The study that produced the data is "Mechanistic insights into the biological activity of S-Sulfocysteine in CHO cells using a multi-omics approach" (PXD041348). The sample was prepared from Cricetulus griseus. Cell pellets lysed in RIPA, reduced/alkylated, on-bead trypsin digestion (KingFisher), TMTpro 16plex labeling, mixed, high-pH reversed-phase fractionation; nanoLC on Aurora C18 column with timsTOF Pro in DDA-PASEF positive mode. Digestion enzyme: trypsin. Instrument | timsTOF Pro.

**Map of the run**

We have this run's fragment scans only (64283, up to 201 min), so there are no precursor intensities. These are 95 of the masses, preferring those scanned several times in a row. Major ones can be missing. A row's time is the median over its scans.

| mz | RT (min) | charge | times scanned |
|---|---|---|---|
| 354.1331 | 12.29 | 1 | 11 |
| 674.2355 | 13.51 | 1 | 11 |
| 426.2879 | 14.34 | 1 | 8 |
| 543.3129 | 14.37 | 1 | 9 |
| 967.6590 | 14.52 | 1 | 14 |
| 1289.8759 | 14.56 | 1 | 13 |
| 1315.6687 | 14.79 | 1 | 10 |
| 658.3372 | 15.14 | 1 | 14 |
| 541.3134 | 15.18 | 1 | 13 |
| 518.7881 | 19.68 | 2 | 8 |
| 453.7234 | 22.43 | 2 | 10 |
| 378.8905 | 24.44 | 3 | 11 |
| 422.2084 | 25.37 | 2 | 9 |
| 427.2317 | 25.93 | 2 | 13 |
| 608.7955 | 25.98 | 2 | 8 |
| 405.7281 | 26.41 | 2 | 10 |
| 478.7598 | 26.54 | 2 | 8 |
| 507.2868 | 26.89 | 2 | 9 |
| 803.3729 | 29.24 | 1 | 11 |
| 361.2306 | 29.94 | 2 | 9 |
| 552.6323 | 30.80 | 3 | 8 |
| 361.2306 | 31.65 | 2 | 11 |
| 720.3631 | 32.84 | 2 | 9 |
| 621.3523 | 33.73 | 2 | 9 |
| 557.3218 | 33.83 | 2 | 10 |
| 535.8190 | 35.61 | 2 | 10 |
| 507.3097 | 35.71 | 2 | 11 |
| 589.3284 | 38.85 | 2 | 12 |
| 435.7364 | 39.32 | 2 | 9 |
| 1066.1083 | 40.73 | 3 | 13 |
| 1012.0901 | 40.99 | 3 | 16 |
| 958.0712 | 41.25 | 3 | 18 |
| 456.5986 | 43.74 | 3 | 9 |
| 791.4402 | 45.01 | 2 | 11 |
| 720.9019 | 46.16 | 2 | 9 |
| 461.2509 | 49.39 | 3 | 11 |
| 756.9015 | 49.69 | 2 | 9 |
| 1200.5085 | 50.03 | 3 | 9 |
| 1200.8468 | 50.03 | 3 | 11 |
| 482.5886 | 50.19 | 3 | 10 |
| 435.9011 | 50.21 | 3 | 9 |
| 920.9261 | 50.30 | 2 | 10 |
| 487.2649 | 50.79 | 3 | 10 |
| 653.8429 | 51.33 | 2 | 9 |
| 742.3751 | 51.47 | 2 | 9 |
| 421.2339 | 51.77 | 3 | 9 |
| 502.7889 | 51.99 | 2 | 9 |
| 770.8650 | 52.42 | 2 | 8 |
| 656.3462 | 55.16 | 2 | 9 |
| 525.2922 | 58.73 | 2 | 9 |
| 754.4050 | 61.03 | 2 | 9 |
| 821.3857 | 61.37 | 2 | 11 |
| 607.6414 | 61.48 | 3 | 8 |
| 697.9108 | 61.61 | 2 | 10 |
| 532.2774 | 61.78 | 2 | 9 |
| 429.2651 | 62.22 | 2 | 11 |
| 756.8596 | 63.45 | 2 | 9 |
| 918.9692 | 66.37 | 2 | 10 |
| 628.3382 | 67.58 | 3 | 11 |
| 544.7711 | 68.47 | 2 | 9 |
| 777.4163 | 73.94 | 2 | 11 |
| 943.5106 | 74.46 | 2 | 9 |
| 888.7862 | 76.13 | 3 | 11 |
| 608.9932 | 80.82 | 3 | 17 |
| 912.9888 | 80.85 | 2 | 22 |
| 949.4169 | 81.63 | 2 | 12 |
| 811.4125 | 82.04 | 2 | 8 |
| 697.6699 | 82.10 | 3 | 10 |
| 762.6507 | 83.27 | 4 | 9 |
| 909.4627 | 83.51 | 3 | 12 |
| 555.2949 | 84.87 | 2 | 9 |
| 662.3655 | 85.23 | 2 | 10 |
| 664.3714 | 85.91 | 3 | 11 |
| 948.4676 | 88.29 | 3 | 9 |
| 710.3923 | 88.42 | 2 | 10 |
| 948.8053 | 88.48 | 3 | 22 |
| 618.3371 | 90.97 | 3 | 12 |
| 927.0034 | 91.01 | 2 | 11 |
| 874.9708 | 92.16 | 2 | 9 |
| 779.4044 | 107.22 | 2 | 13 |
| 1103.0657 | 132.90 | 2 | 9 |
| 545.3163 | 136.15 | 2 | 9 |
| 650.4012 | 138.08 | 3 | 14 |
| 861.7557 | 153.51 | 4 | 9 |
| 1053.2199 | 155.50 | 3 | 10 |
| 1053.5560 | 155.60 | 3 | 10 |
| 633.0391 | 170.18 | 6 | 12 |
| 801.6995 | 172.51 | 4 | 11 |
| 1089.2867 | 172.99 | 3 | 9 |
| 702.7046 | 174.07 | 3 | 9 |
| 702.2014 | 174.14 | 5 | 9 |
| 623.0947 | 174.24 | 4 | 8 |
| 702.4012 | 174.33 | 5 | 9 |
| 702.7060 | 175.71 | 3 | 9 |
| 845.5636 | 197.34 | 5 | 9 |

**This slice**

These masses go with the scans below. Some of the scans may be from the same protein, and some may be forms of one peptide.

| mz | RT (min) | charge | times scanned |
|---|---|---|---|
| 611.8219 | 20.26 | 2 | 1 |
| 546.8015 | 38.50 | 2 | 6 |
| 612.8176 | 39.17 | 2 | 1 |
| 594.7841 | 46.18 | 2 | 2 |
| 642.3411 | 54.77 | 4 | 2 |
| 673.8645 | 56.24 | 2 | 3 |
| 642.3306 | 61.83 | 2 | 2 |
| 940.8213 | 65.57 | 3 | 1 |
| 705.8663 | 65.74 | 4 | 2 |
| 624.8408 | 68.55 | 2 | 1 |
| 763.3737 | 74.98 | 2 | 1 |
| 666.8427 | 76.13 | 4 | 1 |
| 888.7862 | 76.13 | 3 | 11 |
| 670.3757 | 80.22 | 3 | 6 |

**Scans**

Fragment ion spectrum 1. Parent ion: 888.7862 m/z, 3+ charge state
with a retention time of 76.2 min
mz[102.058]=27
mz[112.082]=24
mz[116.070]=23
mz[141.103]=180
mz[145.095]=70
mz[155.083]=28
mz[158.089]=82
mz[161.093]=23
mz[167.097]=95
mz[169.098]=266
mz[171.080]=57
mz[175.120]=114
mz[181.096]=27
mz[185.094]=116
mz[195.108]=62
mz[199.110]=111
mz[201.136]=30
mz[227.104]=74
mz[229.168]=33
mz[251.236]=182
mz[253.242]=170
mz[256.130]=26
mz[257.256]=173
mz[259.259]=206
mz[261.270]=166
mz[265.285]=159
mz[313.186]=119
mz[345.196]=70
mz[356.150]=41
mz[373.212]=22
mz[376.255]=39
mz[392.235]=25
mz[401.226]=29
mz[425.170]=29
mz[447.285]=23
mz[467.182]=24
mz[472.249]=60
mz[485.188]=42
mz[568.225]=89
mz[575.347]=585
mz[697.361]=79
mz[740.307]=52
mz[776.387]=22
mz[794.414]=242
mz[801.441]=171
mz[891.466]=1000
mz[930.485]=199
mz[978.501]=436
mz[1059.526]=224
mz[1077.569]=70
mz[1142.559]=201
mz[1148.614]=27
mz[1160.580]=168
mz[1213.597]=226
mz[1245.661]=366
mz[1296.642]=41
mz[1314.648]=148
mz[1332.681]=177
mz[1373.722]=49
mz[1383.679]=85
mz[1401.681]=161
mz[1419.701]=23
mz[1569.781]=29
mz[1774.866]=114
Peptide matches:
1. (+304.21)-AAQPEEETATSPAVSPPPQPAER (99%)
Protein: Eukaryotic translation initiation factor 3 subunit B (Eif3b, A0A3L7HQ14)
Fragment ions: 141.103 internal PA-CO, 169.098 internal PA, 175.120 y(1), 185.094 internal SP, 227.104 internal PE, 256.130 internal SPA, 376.255 b(1), 447.285 b(2), 472.249 y(4), 485.188 internal PEEE, 575.347 b(3), 697.361 y(6), 794.414 y(7), 801.441 b(5), 891.466 y(8), 930.485 b(6), 978.501 y(9), 1059.526 b(7), 1077.569 y(10), 1142.559 b(8)-H2O, 1148.614 y(11), 1160.580 b(8), 1213.597 b(9)-H2O, 1245.661 y(12), 1314.648 b(10)-H2O, 1332.681 b(10), 1401.681 b(11)-H2O, 1419.701 b(11), 1569.781 b(13)-H2O

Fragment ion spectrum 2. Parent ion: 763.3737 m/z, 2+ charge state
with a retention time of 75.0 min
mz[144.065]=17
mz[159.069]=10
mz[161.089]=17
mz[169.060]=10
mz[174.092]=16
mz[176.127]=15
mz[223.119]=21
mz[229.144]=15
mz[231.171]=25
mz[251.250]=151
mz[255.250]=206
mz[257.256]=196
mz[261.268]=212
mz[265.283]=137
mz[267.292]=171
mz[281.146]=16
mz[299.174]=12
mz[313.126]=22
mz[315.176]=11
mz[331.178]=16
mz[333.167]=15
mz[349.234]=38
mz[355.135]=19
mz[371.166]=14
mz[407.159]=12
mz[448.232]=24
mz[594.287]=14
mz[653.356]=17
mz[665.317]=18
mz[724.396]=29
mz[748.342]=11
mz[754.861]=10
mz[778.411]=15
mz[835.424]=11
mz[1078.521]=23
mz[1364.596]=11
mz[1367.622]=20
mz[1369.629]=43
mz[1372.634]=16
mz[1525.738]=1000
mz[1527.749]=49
Peptide matches:
1. (+304.21)-EC(+57.02)ALGQDLC(+57.02)R (90%)
Protein: Urokinase plasminogen activator surface receptor (Upar, Q9R119)
Fragment ions: 448.232 y(3), 594.287 b(2), 665.317 b(3), 748.342 y(6), 754.861 prec-NH3++, 778.411 b(4), 835.424 b(5), 1078.521 b(7), 1525.738 prec

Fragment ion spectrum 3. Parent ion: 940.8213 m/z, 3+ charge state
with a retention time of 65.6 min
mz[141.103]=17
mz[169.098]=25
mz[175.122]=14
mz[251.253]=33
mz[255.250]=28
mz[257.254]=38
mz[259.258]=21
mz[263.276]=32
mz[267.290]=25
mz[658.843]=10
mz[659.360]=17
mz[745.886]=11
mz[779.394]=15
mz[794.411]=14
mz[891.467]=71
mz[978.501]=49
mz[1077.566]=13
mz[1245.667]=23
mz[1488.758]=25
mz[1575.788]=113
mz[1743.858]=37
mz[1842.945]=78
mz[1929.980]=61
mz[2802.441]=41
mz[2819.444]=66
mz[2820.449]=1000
Compared with scan 1, this peptide measures about 156.11 Da heavier. The peaks in common include that scan's y(1), y(7), y(8), y(9), y(10) and y(12). Shifted by that mass: scan 1's b(10) to 1488.758 (b(11) here), b(11) to 1575.788 (b(12) here).
Peptide matches:
1. (+304.21)-RAAQPEEETATSPAVSPPPQPAER (90%)
Protein: Eukaryotic translation initiation factor 3 subunit B (Eif3b, A0A3L7HQ14)
Fragment ions: 175.122 y(1), 658.843 b(9)++, 779.394 b(12)-H2O++, 794.411 y(7), 891.467 y(8), 978.501 y(9), 1077.566 y(10), 1245.667 y(12), 1488.758 b(11), 1575.788 b(12), 1743.858 b(14), 1842.945 b(15), 1929.980 b(16), 2820.449 prec

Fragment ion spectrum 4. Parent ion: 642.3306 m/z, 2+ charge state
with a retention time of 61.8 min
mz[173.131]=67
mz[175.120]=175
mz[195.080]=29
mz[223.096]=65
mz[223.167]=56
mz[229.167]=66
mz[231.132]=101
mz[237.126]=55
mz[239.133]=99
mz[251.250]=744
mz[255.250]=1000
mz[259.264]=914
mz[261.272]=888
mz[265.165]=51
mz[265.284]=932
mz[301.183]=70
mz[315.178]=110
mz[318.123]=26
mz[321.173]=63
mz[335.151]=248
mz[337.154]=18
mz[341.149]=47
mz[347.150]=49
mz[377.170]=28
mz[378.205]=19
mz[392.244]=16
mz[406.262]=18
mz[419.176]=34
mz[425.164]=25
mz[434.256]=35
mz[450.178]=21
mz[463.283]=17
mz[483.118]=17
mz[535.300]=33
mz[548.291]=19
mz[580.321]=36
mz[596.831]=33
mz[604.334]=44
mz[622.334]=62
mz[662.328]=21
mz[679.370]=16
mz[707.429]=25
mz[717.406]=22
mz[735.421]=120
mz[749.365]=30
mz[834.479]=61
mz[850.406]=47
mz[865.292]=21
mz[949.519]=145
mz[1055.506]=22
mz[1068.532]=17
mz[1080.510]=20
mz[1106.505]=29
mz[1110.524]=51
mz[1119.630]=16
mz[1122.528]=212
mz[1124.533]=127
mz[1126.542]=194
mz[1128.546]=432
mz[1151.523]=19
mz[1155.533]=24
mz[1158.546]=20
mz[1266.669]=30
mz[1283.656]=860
Peptide matches:
1. (+304.21)-ETSLVDC(+57.02)R (90%)
Protein: Urokinase plasminogen activator surface receptor (Upar, Q9R119)
Fragment ions: 175.120 y(1), 318.123 y(2)-NH3, 335.151 y(2), 406.262 a(1), 434.256 b(1), 450.178 y(3), 535.300 b(2), 604.334 b(3)-H2O, 622.334 b(3), 662.328 y(5), 707.429 a(4), 717.406 b(4)-H2O, 735.421 b(4), 749.365 y(6), 834.479 b(5), 850.406 y(7), 949.519 b(6), 1283.656 prec

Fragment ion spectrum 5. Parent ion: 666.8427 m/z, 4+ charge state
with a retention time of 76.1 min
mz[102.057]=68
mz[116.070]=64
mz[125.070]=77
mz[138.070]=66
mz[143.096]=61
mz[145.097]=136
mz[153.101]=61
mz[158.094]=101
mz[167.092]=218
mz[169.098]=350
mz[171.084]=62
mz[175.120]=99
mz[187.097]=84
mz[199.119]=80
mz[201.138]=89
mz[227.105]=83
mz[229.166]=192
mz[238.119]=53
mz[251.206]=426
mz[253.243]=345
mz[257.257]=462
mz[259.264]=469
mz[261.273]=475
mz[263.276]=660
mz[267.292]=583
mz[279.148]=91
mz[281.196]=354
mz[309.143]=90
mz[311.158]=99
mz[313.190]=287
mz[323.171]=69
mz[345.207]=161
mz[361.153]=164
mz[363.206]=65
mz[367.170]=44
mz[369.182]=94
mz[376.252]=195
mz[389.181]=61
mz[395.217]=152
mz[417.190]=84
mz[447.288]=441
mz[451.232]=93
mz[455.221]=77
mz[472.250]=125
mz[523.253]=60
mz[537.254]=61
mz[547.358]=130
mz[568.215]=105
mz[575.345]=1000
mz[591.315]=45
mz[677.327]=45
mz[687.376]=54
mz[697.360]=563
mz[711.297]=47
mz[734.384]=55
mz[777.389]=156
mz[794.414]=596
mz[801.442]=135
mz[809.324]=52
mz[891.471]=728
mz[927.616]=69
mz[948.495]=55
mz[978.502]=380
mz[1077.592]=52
The same neutral mass as scan 1, at another charge and at about the same time. The peaks in common include that scan's b(3), b(5), y(1), y(4), y(6), y(7), y(8) and y(9).
Peptide matches:
1. (+304.21)-AAQPEEETATSPAVSPPPQPAER (90%)
Protein: Eukaryotic translation initiation factor 3 subunit B (Eif3b, A0A3L7HQ14)
Fragment ions: 158.094 y(1)-NH3, 175.120 y(1), 323.171 internal PPQ, 376.252 b(1), 447.288 b(2), 455.221 y(4)-NH3, 472.250 y(4), 523.253 y(20)++++, 547.358 a(3), 575.345 b(3), 697.360 y(6), 777.389 y(7)-NH3, 794.414 y(7), 801.442 b(5), 891.471 y(8), 978.502 y(9)

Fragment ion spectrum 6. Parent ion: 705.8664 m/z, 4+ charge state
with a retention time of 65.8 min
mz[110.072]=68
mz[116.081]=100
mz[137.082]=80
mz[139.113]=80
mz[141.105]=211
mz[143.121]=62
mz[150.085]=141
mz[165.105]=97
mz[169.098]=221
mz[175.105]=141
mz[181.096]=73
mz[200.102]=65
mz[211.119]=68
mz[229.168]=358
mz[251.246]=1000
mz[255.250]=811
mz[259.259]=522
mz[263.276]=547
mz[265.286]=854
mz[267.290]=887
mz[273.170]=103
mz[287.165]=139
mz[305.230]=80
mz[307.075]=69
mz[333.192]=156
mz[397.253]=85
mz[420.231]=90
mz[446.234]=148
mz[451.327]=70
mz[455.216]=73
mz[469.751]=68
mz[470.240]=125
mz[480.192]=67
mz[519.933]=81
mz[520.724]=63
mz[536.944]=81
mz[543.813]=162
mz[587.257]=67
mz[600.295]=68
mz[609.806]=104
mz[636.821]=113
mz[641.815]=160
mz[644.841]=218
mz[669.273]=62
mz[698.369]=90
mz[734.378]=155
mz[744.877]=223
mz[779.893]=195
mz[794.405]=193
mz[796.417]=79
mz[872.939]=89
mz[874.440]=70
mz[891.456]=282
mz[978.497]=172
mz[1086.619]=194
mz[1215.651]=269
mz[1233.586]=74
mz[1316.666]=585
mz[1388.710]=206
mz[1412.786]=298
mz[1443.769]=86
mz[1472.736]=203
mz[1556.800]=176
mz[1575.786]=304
Same neutral mass as scan 3, in a different charge state and at about the same time. The peaks in common include scan 3's b(12), y(7), y(8) and y(9).
Peptide matches:
1. (+304.21)-RAAQPEEETATSPAVSPPPQPAER (90%)
Protein: Eukaryotic translation initiation factor 3 subunit B (Eif3b, A0A3L7HQ14)
Fragment ions: 446.234 y(8)++, 455.216 y(4)-NH3, 600.295 y(5), 744.877 b(11)++, 779.893 b(12)-NH3++, 794.405 y(7), 874.440 y(8)-NH3, 891.456 y(8), 978.497 y(9), 1215.651 b(8), 1316.666 b(9), 1575.786 b(12)

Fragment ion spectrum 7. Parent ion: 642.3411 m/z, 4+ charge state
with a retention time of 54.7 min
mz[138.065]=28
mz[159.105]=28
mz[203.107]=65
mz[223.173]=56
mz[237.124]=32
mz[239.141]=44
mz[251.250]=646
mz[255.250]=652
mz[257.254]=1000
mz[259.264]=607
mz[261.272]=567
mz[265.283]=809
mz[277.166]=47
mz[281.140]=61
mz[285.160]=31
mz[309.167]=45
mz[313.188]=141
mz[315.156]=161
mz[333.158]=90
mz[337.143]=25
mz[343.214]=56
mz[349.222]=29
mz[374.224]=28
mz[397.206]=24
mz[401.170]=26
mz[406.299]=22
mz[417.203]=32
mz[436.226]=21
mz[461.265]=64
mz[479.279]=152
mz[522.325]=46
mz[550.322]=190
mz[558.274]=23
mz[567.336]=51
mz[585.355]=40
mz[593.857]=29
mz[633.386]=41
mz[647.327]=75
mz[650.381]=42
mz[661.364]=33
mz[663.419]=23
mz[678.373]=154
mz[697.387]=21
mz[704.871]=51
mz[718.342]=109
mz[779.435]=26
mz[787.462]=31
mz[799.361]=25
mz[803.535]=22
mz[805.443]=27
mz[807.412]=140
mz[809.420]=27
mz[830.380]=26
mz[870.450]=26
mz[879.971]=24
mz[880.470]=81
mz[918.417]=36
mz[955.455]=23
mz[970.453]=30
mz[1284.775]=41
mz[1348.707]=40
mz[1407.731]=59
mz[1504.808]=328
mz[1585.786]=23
Peptide matches:
1. (+304.21)-SSAQEPSAPGK(+304.21)AEASGEQAR (90%)
Protein: Eukaryotic translation initiation factor 3 subunit B (Eif3b, A0A3L7HQ14)
Fragment ions: 315.156 y(6)-H2O++, 461.265 b(2)-H2O, 479.279 b(2), 522.325 a(3), 550.322 b(3), 633.386 internal K(+304.21)AE, 650.381 a(4), 678.373 b(4), 718.342 y(7), 787.462 internal PGK(+304.21)AE, 807.412 b(5), 830.380 y(8)-NH3, 880.470 y(15)++, 918.417 y(9), 1407.731 y(11), 1504.808 y(12)

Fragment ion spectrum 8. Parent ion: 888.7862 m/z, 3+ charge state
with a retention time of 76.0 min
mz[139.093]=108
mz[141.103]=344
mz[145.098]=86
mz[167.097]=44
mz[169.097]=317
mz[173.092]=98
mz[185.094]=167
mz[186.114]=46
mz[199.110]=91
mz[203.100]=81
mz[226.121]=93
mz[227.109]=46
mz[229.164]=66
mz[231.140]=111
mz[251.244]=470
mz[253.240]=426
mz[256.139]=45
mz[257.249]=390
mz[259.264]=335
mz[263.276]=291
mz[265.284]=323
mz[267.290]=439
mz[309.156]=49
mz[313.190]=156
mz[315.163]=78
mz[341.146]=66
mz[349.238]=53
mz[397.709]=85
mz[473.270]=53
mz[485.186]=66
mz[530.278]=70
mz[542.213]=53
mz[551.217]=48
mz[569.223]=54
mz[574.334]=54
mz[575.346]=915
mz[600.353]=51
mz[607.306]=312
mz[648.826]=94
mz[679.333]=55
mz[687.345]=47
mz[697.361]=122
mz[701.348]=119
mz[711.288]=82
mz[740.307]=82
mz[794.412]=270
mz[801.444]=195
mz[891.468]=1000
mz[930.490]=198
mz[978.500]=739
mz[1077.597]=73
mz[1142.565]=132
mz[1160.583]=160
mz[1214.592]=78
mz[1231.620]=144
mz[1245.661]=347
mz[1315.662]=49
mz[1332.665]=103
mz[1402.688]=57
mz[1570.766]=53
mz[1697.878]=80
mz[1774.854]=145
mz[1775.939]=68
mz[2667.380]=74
Same precursor as scan 1 and at about the same time. The peaks in common include that scan's b(6), b(8), b(10), y(6), y(7), y(8), y(9) and y(12).
Peptide matches:
1. (+304.21)-AAQPEEETATSPAVSPPPQPAER (99%)
Protein: Eukaryotic translation initiation factor 3 subunit B (Eif3b, A0A3L7HQ14)
Fragment ions: 141.103 internal PA-CO, 145.098 internal TA-CO, 169.097 internal PA, 173.092 internal TA, 185.094 internal SP, 226.121 internal QP, 397.709 y(7)++, 485.186 internal PEEE, 530.278 y(10)-H2O++, 575.346 b(3), 697.361 y(6), 794.412 y(7), 801.444 b(5), 891.468 y(8), 930.490 b(6), 978.500 y(9), 1142.565 b(8)-H2O, 1160.583 b(8), 1214.592 b(9)-NH3, 1231.620 b(9), 1245.661 y(12), 1315.662 y(13)-NH3, 1332.665 b(10), 1402.688 b(11)-NH3, 1570.766 b(13)-NH3

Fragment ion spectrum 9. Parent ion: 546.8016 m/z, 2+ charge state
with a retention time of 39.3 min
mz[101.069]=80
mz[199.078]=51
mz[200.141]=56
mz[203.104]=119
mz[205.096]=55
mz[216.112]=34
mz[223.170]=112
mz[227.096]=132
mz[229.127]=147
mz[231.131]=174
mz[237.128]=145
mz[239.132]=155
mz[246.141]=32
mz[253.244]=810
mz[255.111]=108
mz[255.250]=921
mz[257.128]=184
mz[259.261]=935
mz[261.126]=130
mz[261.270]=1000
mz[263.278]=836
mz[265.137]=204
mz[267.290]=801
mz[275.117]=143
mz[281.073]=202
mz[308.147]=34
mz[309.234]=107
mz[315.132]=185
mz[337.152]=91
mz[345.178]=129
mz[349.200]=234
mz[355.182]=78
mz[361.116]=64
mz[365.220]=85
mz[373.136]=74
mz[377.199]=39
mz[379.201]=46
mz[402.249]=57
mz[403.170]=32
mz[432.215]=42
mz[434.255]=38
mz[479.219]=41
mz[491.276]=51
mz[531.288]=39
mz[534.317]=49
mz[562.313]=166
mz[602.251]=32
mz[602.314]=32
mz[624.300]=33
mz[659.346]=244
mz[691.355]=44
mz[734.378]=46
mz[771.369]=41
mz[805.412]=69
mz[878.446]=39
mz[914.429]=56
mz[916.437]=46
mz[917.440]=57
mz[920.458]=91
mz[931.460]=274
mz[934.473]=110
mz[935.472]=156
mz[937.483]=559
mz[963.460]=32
Peptide matches:
1. (+304.21)-EGAENLR (90%)
Protein: Serine/threonine-protein kinase N2 (H671_1g3263, A0A061ILT0)
Fragment ions: 402.249 y(3), 434.255 b(1), 491.276 b(2), 531.288 y(4), 534.317 a(3), 562.313 b(3), 602.314 y(5), 659.346 y(6), 691.355 b(4), 805.412 b(5)

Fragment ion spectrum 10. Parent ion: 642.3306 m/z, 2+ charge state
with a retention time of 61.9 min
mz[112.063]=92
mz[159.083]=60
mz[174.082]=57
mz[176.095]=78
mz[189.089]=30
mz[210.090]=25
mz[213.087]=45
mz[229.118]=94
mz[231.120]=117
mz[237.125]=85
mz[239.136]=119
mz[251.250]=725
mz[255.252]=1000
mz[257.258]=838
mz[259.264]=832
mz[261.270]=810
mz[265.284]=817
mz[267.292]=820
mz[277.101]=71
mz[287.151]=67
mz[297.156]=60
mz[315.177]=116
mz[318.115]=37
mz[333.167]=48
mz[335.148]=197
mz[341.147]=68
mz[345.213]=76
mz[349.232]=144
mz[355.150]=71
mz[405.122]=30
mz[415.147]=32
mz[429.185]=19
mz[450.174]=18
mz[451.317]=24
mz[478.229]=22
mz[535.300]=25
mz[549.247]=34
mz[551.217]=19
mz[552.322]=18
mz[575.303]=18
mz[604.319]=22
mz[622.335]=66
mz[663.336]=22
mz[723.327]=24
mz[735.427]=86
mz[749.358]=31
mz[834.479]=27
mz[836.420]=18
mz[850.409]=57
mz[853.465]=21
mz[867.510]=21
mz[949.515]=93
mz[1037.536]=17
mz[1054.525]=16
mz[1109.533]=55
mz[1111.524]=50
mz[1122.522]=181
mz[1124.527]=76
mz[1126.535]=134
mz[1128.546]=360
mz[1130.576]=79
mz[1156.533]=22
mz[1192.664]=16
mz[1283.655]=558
The same precursor as scan 4 and at about the same time. The peaks in common include that scan's b(3), b(4), b(5), b(6), y(2), y(3), y(6) and y(7).
Peptide matches:
1. (+304.21)-ETSLVDC(+57.02)R (90%)
Protein: Urokinase plasminogen activator surface receptor (Upar, Q9R119)
Fragment ions: 335.148 y(2), 450.174 y(3), 535.300 b(2), 549.247 y(4), 604.319 b(3)-H2O, 622.335 b(3), 735.427 b(4), 749.358 y(6), 834.479 b(5), 850.409 y(7), 949.515 b(6), 1109.533 b(7), 1283.655 prec

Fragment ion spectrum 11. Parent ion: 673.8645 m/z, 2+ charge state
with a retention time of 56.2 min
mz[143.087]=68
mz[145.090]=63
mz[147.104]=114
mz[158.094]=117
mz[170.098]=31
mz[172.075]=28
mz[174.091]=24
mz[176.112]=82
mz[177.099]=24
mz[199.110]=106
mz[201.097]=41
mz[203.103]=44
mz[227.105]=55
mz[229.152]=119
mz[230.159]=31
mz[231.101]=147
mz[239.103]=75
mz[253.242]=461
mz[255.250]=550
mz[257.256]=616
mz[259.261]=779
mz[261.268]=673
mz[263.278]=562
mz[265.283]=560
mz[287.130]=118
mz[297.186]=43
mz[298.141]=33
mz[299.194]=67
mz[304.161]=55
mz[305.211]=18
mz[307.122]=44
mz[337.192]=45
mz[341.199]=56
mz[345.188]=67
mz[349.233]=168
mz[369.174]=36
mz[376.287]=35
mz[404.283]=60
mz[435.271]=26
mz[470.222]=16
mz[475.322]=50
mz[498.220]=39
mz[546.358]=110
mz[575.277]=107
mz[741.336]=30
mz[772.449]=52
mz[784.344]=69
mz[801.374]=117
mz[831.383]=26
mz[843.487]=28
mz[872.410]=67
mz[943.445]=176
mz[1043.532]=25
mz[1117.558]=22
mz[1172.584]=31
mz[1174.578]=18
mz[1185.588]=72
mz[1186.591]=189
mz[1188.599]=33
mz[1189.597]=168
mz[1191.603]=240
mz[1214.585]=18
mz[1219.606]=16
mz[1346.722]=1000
Peptide matches:
1. (+304.21)-VAAPEAAEER (80%)
2. something unlisted (20%)
Protein: Eukaryotic translation initiation factor 3 subunit B (Eif3b, A0A3L7HQ14), if the peptide is right
Fragment ions: 158.094 y(1)-NH3, 304.161 y(2), 376.287 a(1), 404.283 b(1), 475.322 b(2), 546.358 b(3), 575.277 y(5), 772.449 b(5), 784.344 y(7)-NH3, 801.374 y(7), 843.487 b(6), 872.410 y(8), 943.445 y(9), 1346.722 prec

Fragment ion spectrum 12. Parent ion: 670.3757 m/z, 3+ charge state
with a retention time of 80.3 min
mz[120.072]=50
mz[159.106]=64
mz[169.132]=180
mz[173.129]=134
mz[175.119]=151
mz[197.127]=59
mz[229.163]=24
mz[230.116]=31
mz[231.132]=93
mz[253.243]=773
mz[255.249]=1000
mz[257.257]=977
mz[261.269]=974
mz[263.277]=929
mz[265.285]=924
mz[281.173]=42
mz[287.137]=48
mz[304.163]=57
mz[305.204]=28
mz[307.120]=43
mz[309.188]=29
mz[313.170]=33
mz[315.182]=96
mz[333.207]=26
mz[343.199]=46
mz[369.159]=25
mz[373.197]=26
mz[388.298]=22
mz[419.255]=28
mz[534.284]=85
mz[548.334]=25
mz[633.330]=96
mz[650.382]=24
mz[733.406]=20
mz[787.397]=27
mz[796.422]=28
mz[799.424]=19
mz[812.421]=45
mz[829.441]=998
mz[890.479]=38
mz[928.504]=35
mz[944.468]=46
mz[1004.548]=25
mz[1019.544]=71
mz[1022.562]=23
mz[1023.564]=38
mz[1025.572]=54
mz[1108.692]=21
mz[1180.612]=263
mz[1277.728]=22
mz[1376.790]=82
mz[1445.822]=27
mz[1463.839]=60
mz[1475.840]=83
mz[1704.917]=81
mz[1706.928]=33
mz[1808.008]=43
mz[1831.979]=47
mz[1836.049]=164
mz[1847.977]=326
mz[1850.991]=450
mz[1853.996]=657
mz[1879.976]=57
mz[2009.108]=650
Peptide matches:
1. (+304.21)-NDVK(+304.21)DPVSIEER (99%)
Protein: Eukaryotic translation initiation factor 3 subunit B (Eif3b, A0A3L7HQ14)
Fragment ions: 175.119 y(1), 287.137 y(2)-NH3, 304.163 y(2), 419.255 b(1), 534.284 b(2), 633.330 y(5), 812.421 y(7)-NH3, 829.441 y(7), 944.468 y(8), 1277.728 b(6), 1376.790 b(7), 1445.822 b(8)-H2O, 1463.839 b(8), 1475.840 y(10), 2009.108 prec

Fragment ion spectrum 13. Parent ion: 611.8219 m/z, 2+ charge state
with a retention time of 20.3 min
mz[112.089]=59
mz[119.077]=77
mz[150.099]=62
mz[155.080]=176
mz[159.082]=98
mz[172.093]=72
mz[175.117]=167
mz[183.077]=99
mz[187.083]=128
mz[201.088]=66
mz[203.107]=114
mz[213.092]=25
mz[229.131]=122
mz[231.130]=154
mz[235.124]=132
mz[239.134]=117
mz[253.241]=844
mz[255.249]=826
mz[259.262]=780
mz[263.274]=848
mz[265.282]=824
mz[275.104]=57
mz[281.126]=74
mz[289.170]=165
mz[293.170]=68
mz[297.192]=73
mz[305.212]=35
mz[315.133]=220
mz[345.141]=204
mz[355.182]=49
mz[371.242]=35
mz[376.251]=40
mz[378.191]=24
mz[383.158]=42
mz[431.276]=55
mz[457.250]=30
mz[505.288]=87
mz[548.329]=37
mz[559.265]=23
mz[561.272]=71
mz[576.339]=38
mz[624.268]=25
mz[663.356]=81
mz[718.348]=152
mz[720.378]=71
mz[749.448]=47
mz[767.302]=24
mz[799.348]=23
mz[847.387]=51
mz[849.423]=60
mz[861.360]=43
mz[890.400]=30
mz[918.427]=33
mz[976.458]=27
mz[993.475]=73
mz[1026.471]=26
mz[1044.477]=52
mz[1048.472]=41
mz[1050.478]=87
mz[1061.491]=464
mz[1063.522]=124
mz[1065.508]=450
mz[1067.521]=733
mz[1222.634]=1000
Peptide matches:
1. (+304.21)-AEASGEQAR (90%)
Protein: Eukaryotic translation initiation factor 3 subunit B (Eif3b, A0A3L7HQ14)
Fragment ions: 175.117 y(1), 229.131 y(2)-NH3, 305.212 tag ion, 376.251 b(1), 505.288 b(2), 548.329 a(3), 576.339 b(3), 663.356 b(4), 718.348 y(7), 720.378 b(5), 847.387 y(8), 849.423 b(6), 1222.634 prec

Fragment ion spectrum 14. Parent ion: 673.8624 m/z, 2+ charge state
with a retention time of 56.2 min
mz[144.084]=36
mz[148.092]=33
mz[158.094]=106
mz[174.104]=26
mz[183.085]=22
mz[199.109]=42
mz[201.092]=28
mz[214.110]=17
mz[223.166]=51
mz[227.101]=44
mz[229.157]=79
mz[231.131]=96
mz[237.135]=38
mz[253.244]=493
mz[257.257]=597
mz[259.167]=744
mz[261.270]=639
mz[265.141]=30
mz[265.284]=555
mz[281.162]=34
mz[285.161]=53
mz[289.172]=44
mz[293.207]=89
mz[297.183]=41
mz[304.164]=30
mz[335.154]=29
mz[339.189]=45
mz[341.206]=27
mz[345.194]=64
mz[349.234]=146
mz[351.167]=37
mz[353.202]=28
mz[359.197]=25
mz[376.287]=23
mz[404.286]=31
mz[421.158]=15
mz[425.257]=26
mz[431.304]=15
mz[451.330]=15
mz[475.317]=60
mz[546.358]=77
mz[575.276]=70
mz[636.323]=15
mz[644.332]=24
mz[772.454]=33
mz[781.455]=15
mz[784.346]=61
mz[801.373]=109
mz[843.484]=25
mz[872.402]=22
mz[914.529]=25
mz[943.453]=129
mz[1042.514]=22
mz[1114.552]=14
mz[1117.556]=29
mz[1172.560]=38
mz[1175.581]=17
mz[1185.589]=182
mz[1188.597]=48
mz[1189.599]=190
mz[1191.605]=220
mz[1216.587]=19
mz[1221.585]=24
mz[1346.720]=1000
Peptide matches:
1. (+304.21)-VAAPEAAEER (90%)
Protein: Eukaryotic translation initiation factor 3 subunit B (Eif3b, A0A3L7HQ14)
Fragment ions: 158.094 y(1)-NH3, 304.164 y(2), 376.287 a(1), 404.286 b(1), 475.317 b(2), 546.358 b(3), 575.276 y(5), 772.454 b(5), 784.346 y(7)-NH3, 801.373 y(7), 843.484 b(6), 872.402 y(8), 914.529 b(7), 943.453 y(9), 1346.720 prec

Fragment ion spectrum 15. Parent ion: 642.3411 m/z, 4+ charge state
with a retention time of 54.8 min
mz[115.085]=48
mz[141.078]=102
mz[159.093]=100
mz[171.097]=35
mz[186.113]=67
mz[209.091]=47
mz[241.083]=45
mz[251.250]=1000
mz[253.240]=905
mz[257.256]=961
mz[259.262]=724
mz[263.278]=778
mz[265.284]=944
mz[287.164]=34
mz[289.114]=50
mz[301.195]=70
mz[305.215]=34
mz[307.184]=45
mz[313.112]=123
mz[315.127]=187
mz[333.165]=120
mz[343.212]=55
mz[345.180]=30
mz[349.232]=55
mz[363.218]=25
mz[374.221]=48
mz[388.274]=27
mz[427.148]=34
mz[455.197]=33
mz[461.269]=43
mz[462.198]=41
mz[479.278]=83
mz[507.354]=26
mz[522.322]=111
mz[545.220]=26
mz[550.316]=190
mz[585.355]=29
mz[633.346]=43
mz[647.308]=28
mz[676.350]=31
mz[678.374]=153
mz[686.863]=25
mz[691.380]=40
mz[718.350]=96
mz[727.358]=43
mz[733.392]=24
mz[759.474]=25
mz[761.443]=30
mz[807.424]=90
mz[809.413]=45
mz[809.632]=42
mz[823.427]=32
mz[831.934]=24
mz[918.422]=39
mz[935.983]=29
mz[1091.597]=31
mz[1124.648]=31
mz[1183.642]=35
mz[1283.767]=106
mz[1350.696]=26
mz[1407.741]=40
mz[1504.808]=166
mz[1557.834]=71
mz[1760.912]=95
Same precursor as scan 7 and at about the same time. Shared peaks include that scan's b(2), b(3), b(4), b(5), y(7), y(9), y(11) and y(12).
Peptide matches:
1. (+304.21)-SSAQEPSAPGK(+304.21)AEASGEQAR (90%)
Protein: Eukaryotic translation initiation factor 3 subunit B (Eif3b, A0A3L7HQ14)
Fragment ions: 305.215 tag ion, 374.221 y(3), 461.269 b(2)-H2O, 479.278 b(2), 522.322 a(3), 550.316 b(3), 647.308 y(6), 678.374 b(4), 718.350 y(7), 807.424 b(5), 823.427 y(14)-NH3++, 831.934 y(14)++, 918.422 y(9), 935.983 y(16)-H2O++, 1407.741 y(11), 1504.808 y(12), 1557.834 y(13)-H2O

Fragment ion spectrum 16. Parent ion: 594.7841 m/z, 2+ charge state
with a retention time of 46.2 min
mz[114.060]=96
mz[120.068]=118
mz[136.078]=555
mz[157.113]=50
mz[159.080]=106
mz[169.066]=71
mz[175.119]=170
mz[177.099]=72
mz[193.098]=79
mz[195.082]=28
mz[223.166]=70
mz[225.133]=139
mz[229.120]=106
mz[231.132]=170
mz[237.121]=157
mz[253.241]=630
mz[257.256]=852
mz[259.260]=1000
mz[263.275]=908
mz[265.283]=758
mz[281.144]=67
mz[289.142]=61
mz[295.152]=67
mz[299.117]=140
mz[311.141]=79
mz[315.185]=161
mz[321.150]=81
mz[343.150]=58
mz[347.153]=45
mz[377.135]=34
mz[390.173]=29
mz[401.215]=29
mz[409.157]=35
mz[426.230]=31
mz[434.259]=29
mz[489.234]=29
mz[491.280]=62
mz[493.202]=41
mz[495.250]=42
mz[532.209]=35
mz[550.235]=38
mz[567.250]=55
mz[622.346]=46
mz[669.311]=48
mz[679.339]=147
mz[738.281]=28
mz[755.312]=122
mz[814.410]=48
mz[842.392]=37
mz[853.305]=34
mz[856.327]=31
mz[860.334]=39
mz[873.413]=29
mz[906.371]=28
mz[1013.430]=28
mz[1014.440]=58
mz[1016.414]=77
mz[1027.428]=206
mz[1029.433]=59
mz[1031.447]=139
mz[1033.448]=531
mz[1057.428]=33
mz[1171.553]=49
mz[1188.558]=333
Peptide matches:
1. (+304.21)-EGMGYGDR (90%)
Protein: Serine/threonine-protein kinase N2 (H671_1g3263, A0A061ILT0)
Fragment ions: 136.078 imm Y, 175.119 y(1), 434.259 b(1), 491.280 b(2), 493.202 y(4)-NH3, 550.235 y(5)-NH3, 567.250 y(5), 679.339 b(4), 738.281 y(7)-NH3, 755.312 y(7), 814.410 a(5), 842.392 b(5), 1014.440 b(7), 1188.558 prec

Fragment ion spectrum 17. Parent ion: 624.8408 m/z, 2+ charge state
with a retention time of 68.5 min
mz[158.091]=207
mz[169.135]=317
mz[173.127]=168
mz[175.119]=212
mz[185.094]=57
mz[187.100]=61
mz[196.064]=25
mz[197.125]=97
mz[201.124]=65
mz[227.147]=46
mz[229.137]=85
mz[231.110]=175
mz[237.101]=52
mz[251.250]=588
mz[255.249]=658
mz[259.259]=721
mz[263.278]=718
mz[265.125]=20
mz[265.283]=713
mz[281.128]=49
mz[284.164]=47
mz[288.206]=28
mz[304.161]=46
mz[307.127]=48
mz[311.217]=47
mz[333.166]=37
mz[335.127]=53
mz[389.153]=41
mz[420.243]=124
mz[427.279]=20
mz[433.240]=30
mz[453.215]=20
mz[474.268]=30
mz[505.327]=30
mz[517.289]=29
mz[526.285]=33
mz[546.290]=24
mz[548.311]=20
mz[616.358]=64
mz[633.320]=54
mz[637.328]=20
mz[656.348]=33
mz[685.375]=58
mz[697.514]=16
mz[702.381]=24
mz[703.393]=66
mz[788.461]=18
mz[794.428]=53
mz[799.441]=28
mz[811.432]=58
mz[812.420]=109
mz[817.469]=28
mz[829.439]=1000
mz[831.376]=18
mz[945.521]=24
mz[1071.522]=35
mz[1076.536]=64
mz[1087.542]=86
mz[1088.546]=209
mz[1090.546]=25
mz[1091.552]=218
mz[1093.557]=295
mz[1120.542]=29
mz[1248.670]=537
Relative to scan 12, the neutral mass is about 760.44 Da lighter. Shared peaks include that scan's y(1), y(2), y(5) and y(7). Moved by the same mass: that scan's b(6) to 517.289 (b(2) here), b(7) to 616.358 (b(3) here), b(8) to 703.393 (b(4) here).
Peptide matches:
1. (+304.21)-DPVSIEER (99%)
Protein: Eukaryotic translation initiation factor 3 subunit B (Eif3b, A0A3L7HQ14)
Fragment ions: 158.091 y(1)-NH3, 175.119 y(1), 304.161 y(2), 420.243 b(1), 517.289 b(2), 526.285 internal PVSIE, 546.290 y(4), 616.358 b(3), 633.320 y(5), 703.393 b(4), 811.432 y(7)-H2O, 812.420 y(7)-NH3, 829.439 y(7), 945.521 b(6), 1248.670 prec

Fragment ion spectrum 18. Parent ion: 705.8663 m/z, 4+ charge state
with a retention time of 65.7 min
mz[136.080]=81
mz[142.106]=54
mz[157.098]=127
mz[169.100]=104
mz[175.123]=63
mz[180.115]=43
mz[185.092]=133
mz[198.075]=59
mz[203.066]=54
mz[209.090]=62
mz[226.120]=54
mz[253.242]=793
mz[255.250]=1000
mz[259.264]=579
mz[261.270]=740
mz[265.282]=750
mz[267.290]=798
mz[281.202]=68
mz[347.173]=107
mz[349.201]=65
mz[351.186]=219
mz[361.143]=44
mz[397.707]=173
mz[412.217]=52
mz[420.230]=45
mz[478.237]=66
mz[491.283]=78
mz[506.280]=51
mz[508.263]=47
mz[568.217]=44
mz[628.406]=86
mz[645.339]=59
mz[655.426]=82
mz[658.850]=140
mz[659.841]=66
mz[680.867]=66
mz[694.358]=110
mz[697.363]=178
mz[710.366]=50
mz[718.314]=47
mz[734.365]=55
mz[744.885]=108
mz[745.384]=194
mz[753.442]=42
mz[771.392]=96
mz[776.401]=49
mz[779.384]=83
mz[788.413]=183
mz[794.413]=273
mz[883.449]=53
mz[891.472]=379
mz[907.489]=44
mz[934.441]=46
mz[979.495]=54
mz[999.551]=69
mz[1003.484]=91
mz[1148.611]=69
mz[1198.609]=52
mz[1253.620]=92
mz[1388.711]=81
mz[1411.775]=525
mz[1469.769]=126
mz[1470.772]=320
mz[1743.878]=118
Same precursor as scan 6 and at about the same time. Shared peaks include scan 6's b(11)++, y(7) and y(8).
Peptide matches:
1. (+304.21)-RAAQPEEETATSPAVSPPPQPAER (90%)
Protein: Eukaryotic translation initiation factor 3 subunit B (Eif3b, A0A3L7HQ14)
Fragment ions: 397.707 y(7)++, 658.850 b(9)++, 694.358 b(10)++, 697.363 y(6), 744.885 b(11)++, 745.384 b(11)++ isotope, 776.401 y(7)-H2O, 779.384 b(12)-H2O++, 788.413 b(12)++, 794.413 y(7), 891.472 y(8), 1148.611 y(11), 1198.609 b(8)-NH3, 1470.772 b(11)-H2O, 1743.878 b(14)

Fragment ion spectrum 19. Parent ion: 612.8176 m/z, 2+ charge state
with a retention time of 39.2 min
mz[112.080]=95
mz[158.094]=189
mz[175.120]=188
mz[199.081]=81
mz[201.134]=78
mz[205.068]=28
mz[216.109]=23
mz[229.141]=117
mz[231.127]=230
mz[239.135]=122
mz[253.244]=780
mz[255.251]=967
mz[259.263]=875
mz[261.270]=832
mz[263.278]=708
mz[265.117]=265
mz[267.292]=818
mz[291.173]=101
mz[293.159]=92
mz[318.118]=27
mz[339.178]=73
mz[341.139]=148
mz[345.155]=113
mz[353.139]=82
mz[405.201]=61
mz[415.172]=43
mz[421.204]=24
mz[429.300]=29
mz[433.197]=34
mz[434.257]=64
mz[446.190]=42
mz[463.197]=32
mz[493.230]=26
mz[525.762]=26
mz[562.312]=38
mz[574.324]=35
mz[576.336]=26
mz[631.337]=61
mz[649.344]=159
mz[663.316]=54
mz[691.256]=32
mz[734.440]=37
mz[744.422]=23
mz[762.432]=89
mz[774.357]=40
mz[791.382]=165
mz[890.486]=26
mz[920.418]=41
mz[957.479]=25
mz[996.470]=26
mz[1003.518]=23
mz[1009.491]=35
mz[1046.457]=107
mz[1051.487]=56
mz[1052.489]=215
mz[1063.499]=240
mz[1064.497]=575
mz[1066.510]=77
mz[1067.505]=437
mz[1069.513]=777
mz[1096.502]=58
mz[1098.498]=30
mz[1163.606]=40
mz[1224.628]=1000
Peptide matches:
1. (+304.21)-EQSLQC(+57.02)R (90%)
Protein: Urokinase plasminogen activator surface receptor (Upar, Q9R119)
Fragment ions: 158.094 y(1)-NH3, 175.120 y(1), 318.118 y(2)-NH3, 434.257 b(1), 446.190 y(3)-NH3, 562.312 b(2), 631.337 b(3)-H2O, 649.344 b(3), 663.316 y(5), 734.440 a(4), 744.422 b(4)-H2O, 762.432 b(4), 774.357 y(6)-NH3, 791.382 y(6), 890.486 b(5), 1224.628 prec

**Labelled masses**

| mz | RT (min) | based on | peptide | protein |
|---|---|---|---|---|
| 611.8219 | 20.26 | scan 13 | (+304.21)-AEASGEQAR | Eif3b |
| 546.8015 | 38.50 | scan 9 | (+304.21)-EGAENLR | Serine/threonine-protein kinase N2 (A0A061ILT0) |
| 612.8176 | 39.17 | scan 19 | (+304.21)-EQSLQC(+57.02)R | Upar |
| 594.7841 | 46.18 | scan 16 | (+304.21)-EGMGYGDR | Serine/threonine-protein kinase N2 (A0A061ILT0) |
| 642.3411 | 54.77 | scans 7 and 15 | (+304.21)-SSAQEPSAPGK(+304.21)AEASGEQAR | Eif3b |
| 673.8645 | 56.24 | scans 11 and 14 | (+304.21)-VAAPEAAEER | Eif3b |
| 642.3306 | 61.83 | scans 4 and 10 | (+304.21)-ETSLVDC(+57.02)R | Upar |
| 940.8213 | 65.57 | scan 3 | (+304.21)-RAAQPEEETATSPAVSPPPQPAER | Eif3b |
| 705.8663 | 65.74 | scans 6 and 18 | (+304.21)-RAAQPEEETATSPAVSPPPQPAER | Eif3b |
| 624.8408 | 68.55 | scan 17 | (+304.21)-DPVSIEER | Eif3b |
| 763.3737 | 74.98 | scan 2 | (+304.21)-EC(+57.02)ALGQDLC(+57.02)R | Upar |
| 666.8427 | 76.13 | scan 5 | (+304.21)-AAQPEEETATSPAVSPPPQPAER | Eif3b |
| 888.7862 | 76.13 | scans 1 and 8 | (+304.21)-AAQPEEETATSPAVSPPPQPAER | Eif3b |
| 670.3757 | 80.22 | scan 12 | (+304.21)-NDVK(+304.21)DPVSIEER | Eif3b |

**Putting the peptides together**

- Scans 1, 3, 5, 6, 7, 8, 12, 13, 14, 15, 17 and 18: 7 peptides of Eukaryotic translation initiation factor 3 subunit B (Eif3b, A0A3L7HQ14). These scans cover residues 7-16, 62-105 and 308-319 of its 801 residues. Scan 11 may belong here too.
- Scans 2, 4, 10 and 19: 3 peptides of Urokinase plasminogen activator surface receptor (Upar, Q9R119). These scans cover residues 34-43, 129-135 and 225-232 of its 322 residues.
- Scans 9 and 16: 2 peptides of Serine/threonine-protein kinase N2 (H671_1g3263, A0A061ILT0). These scans cover residues 260-266 and 1006-1013 of its 1184 residues.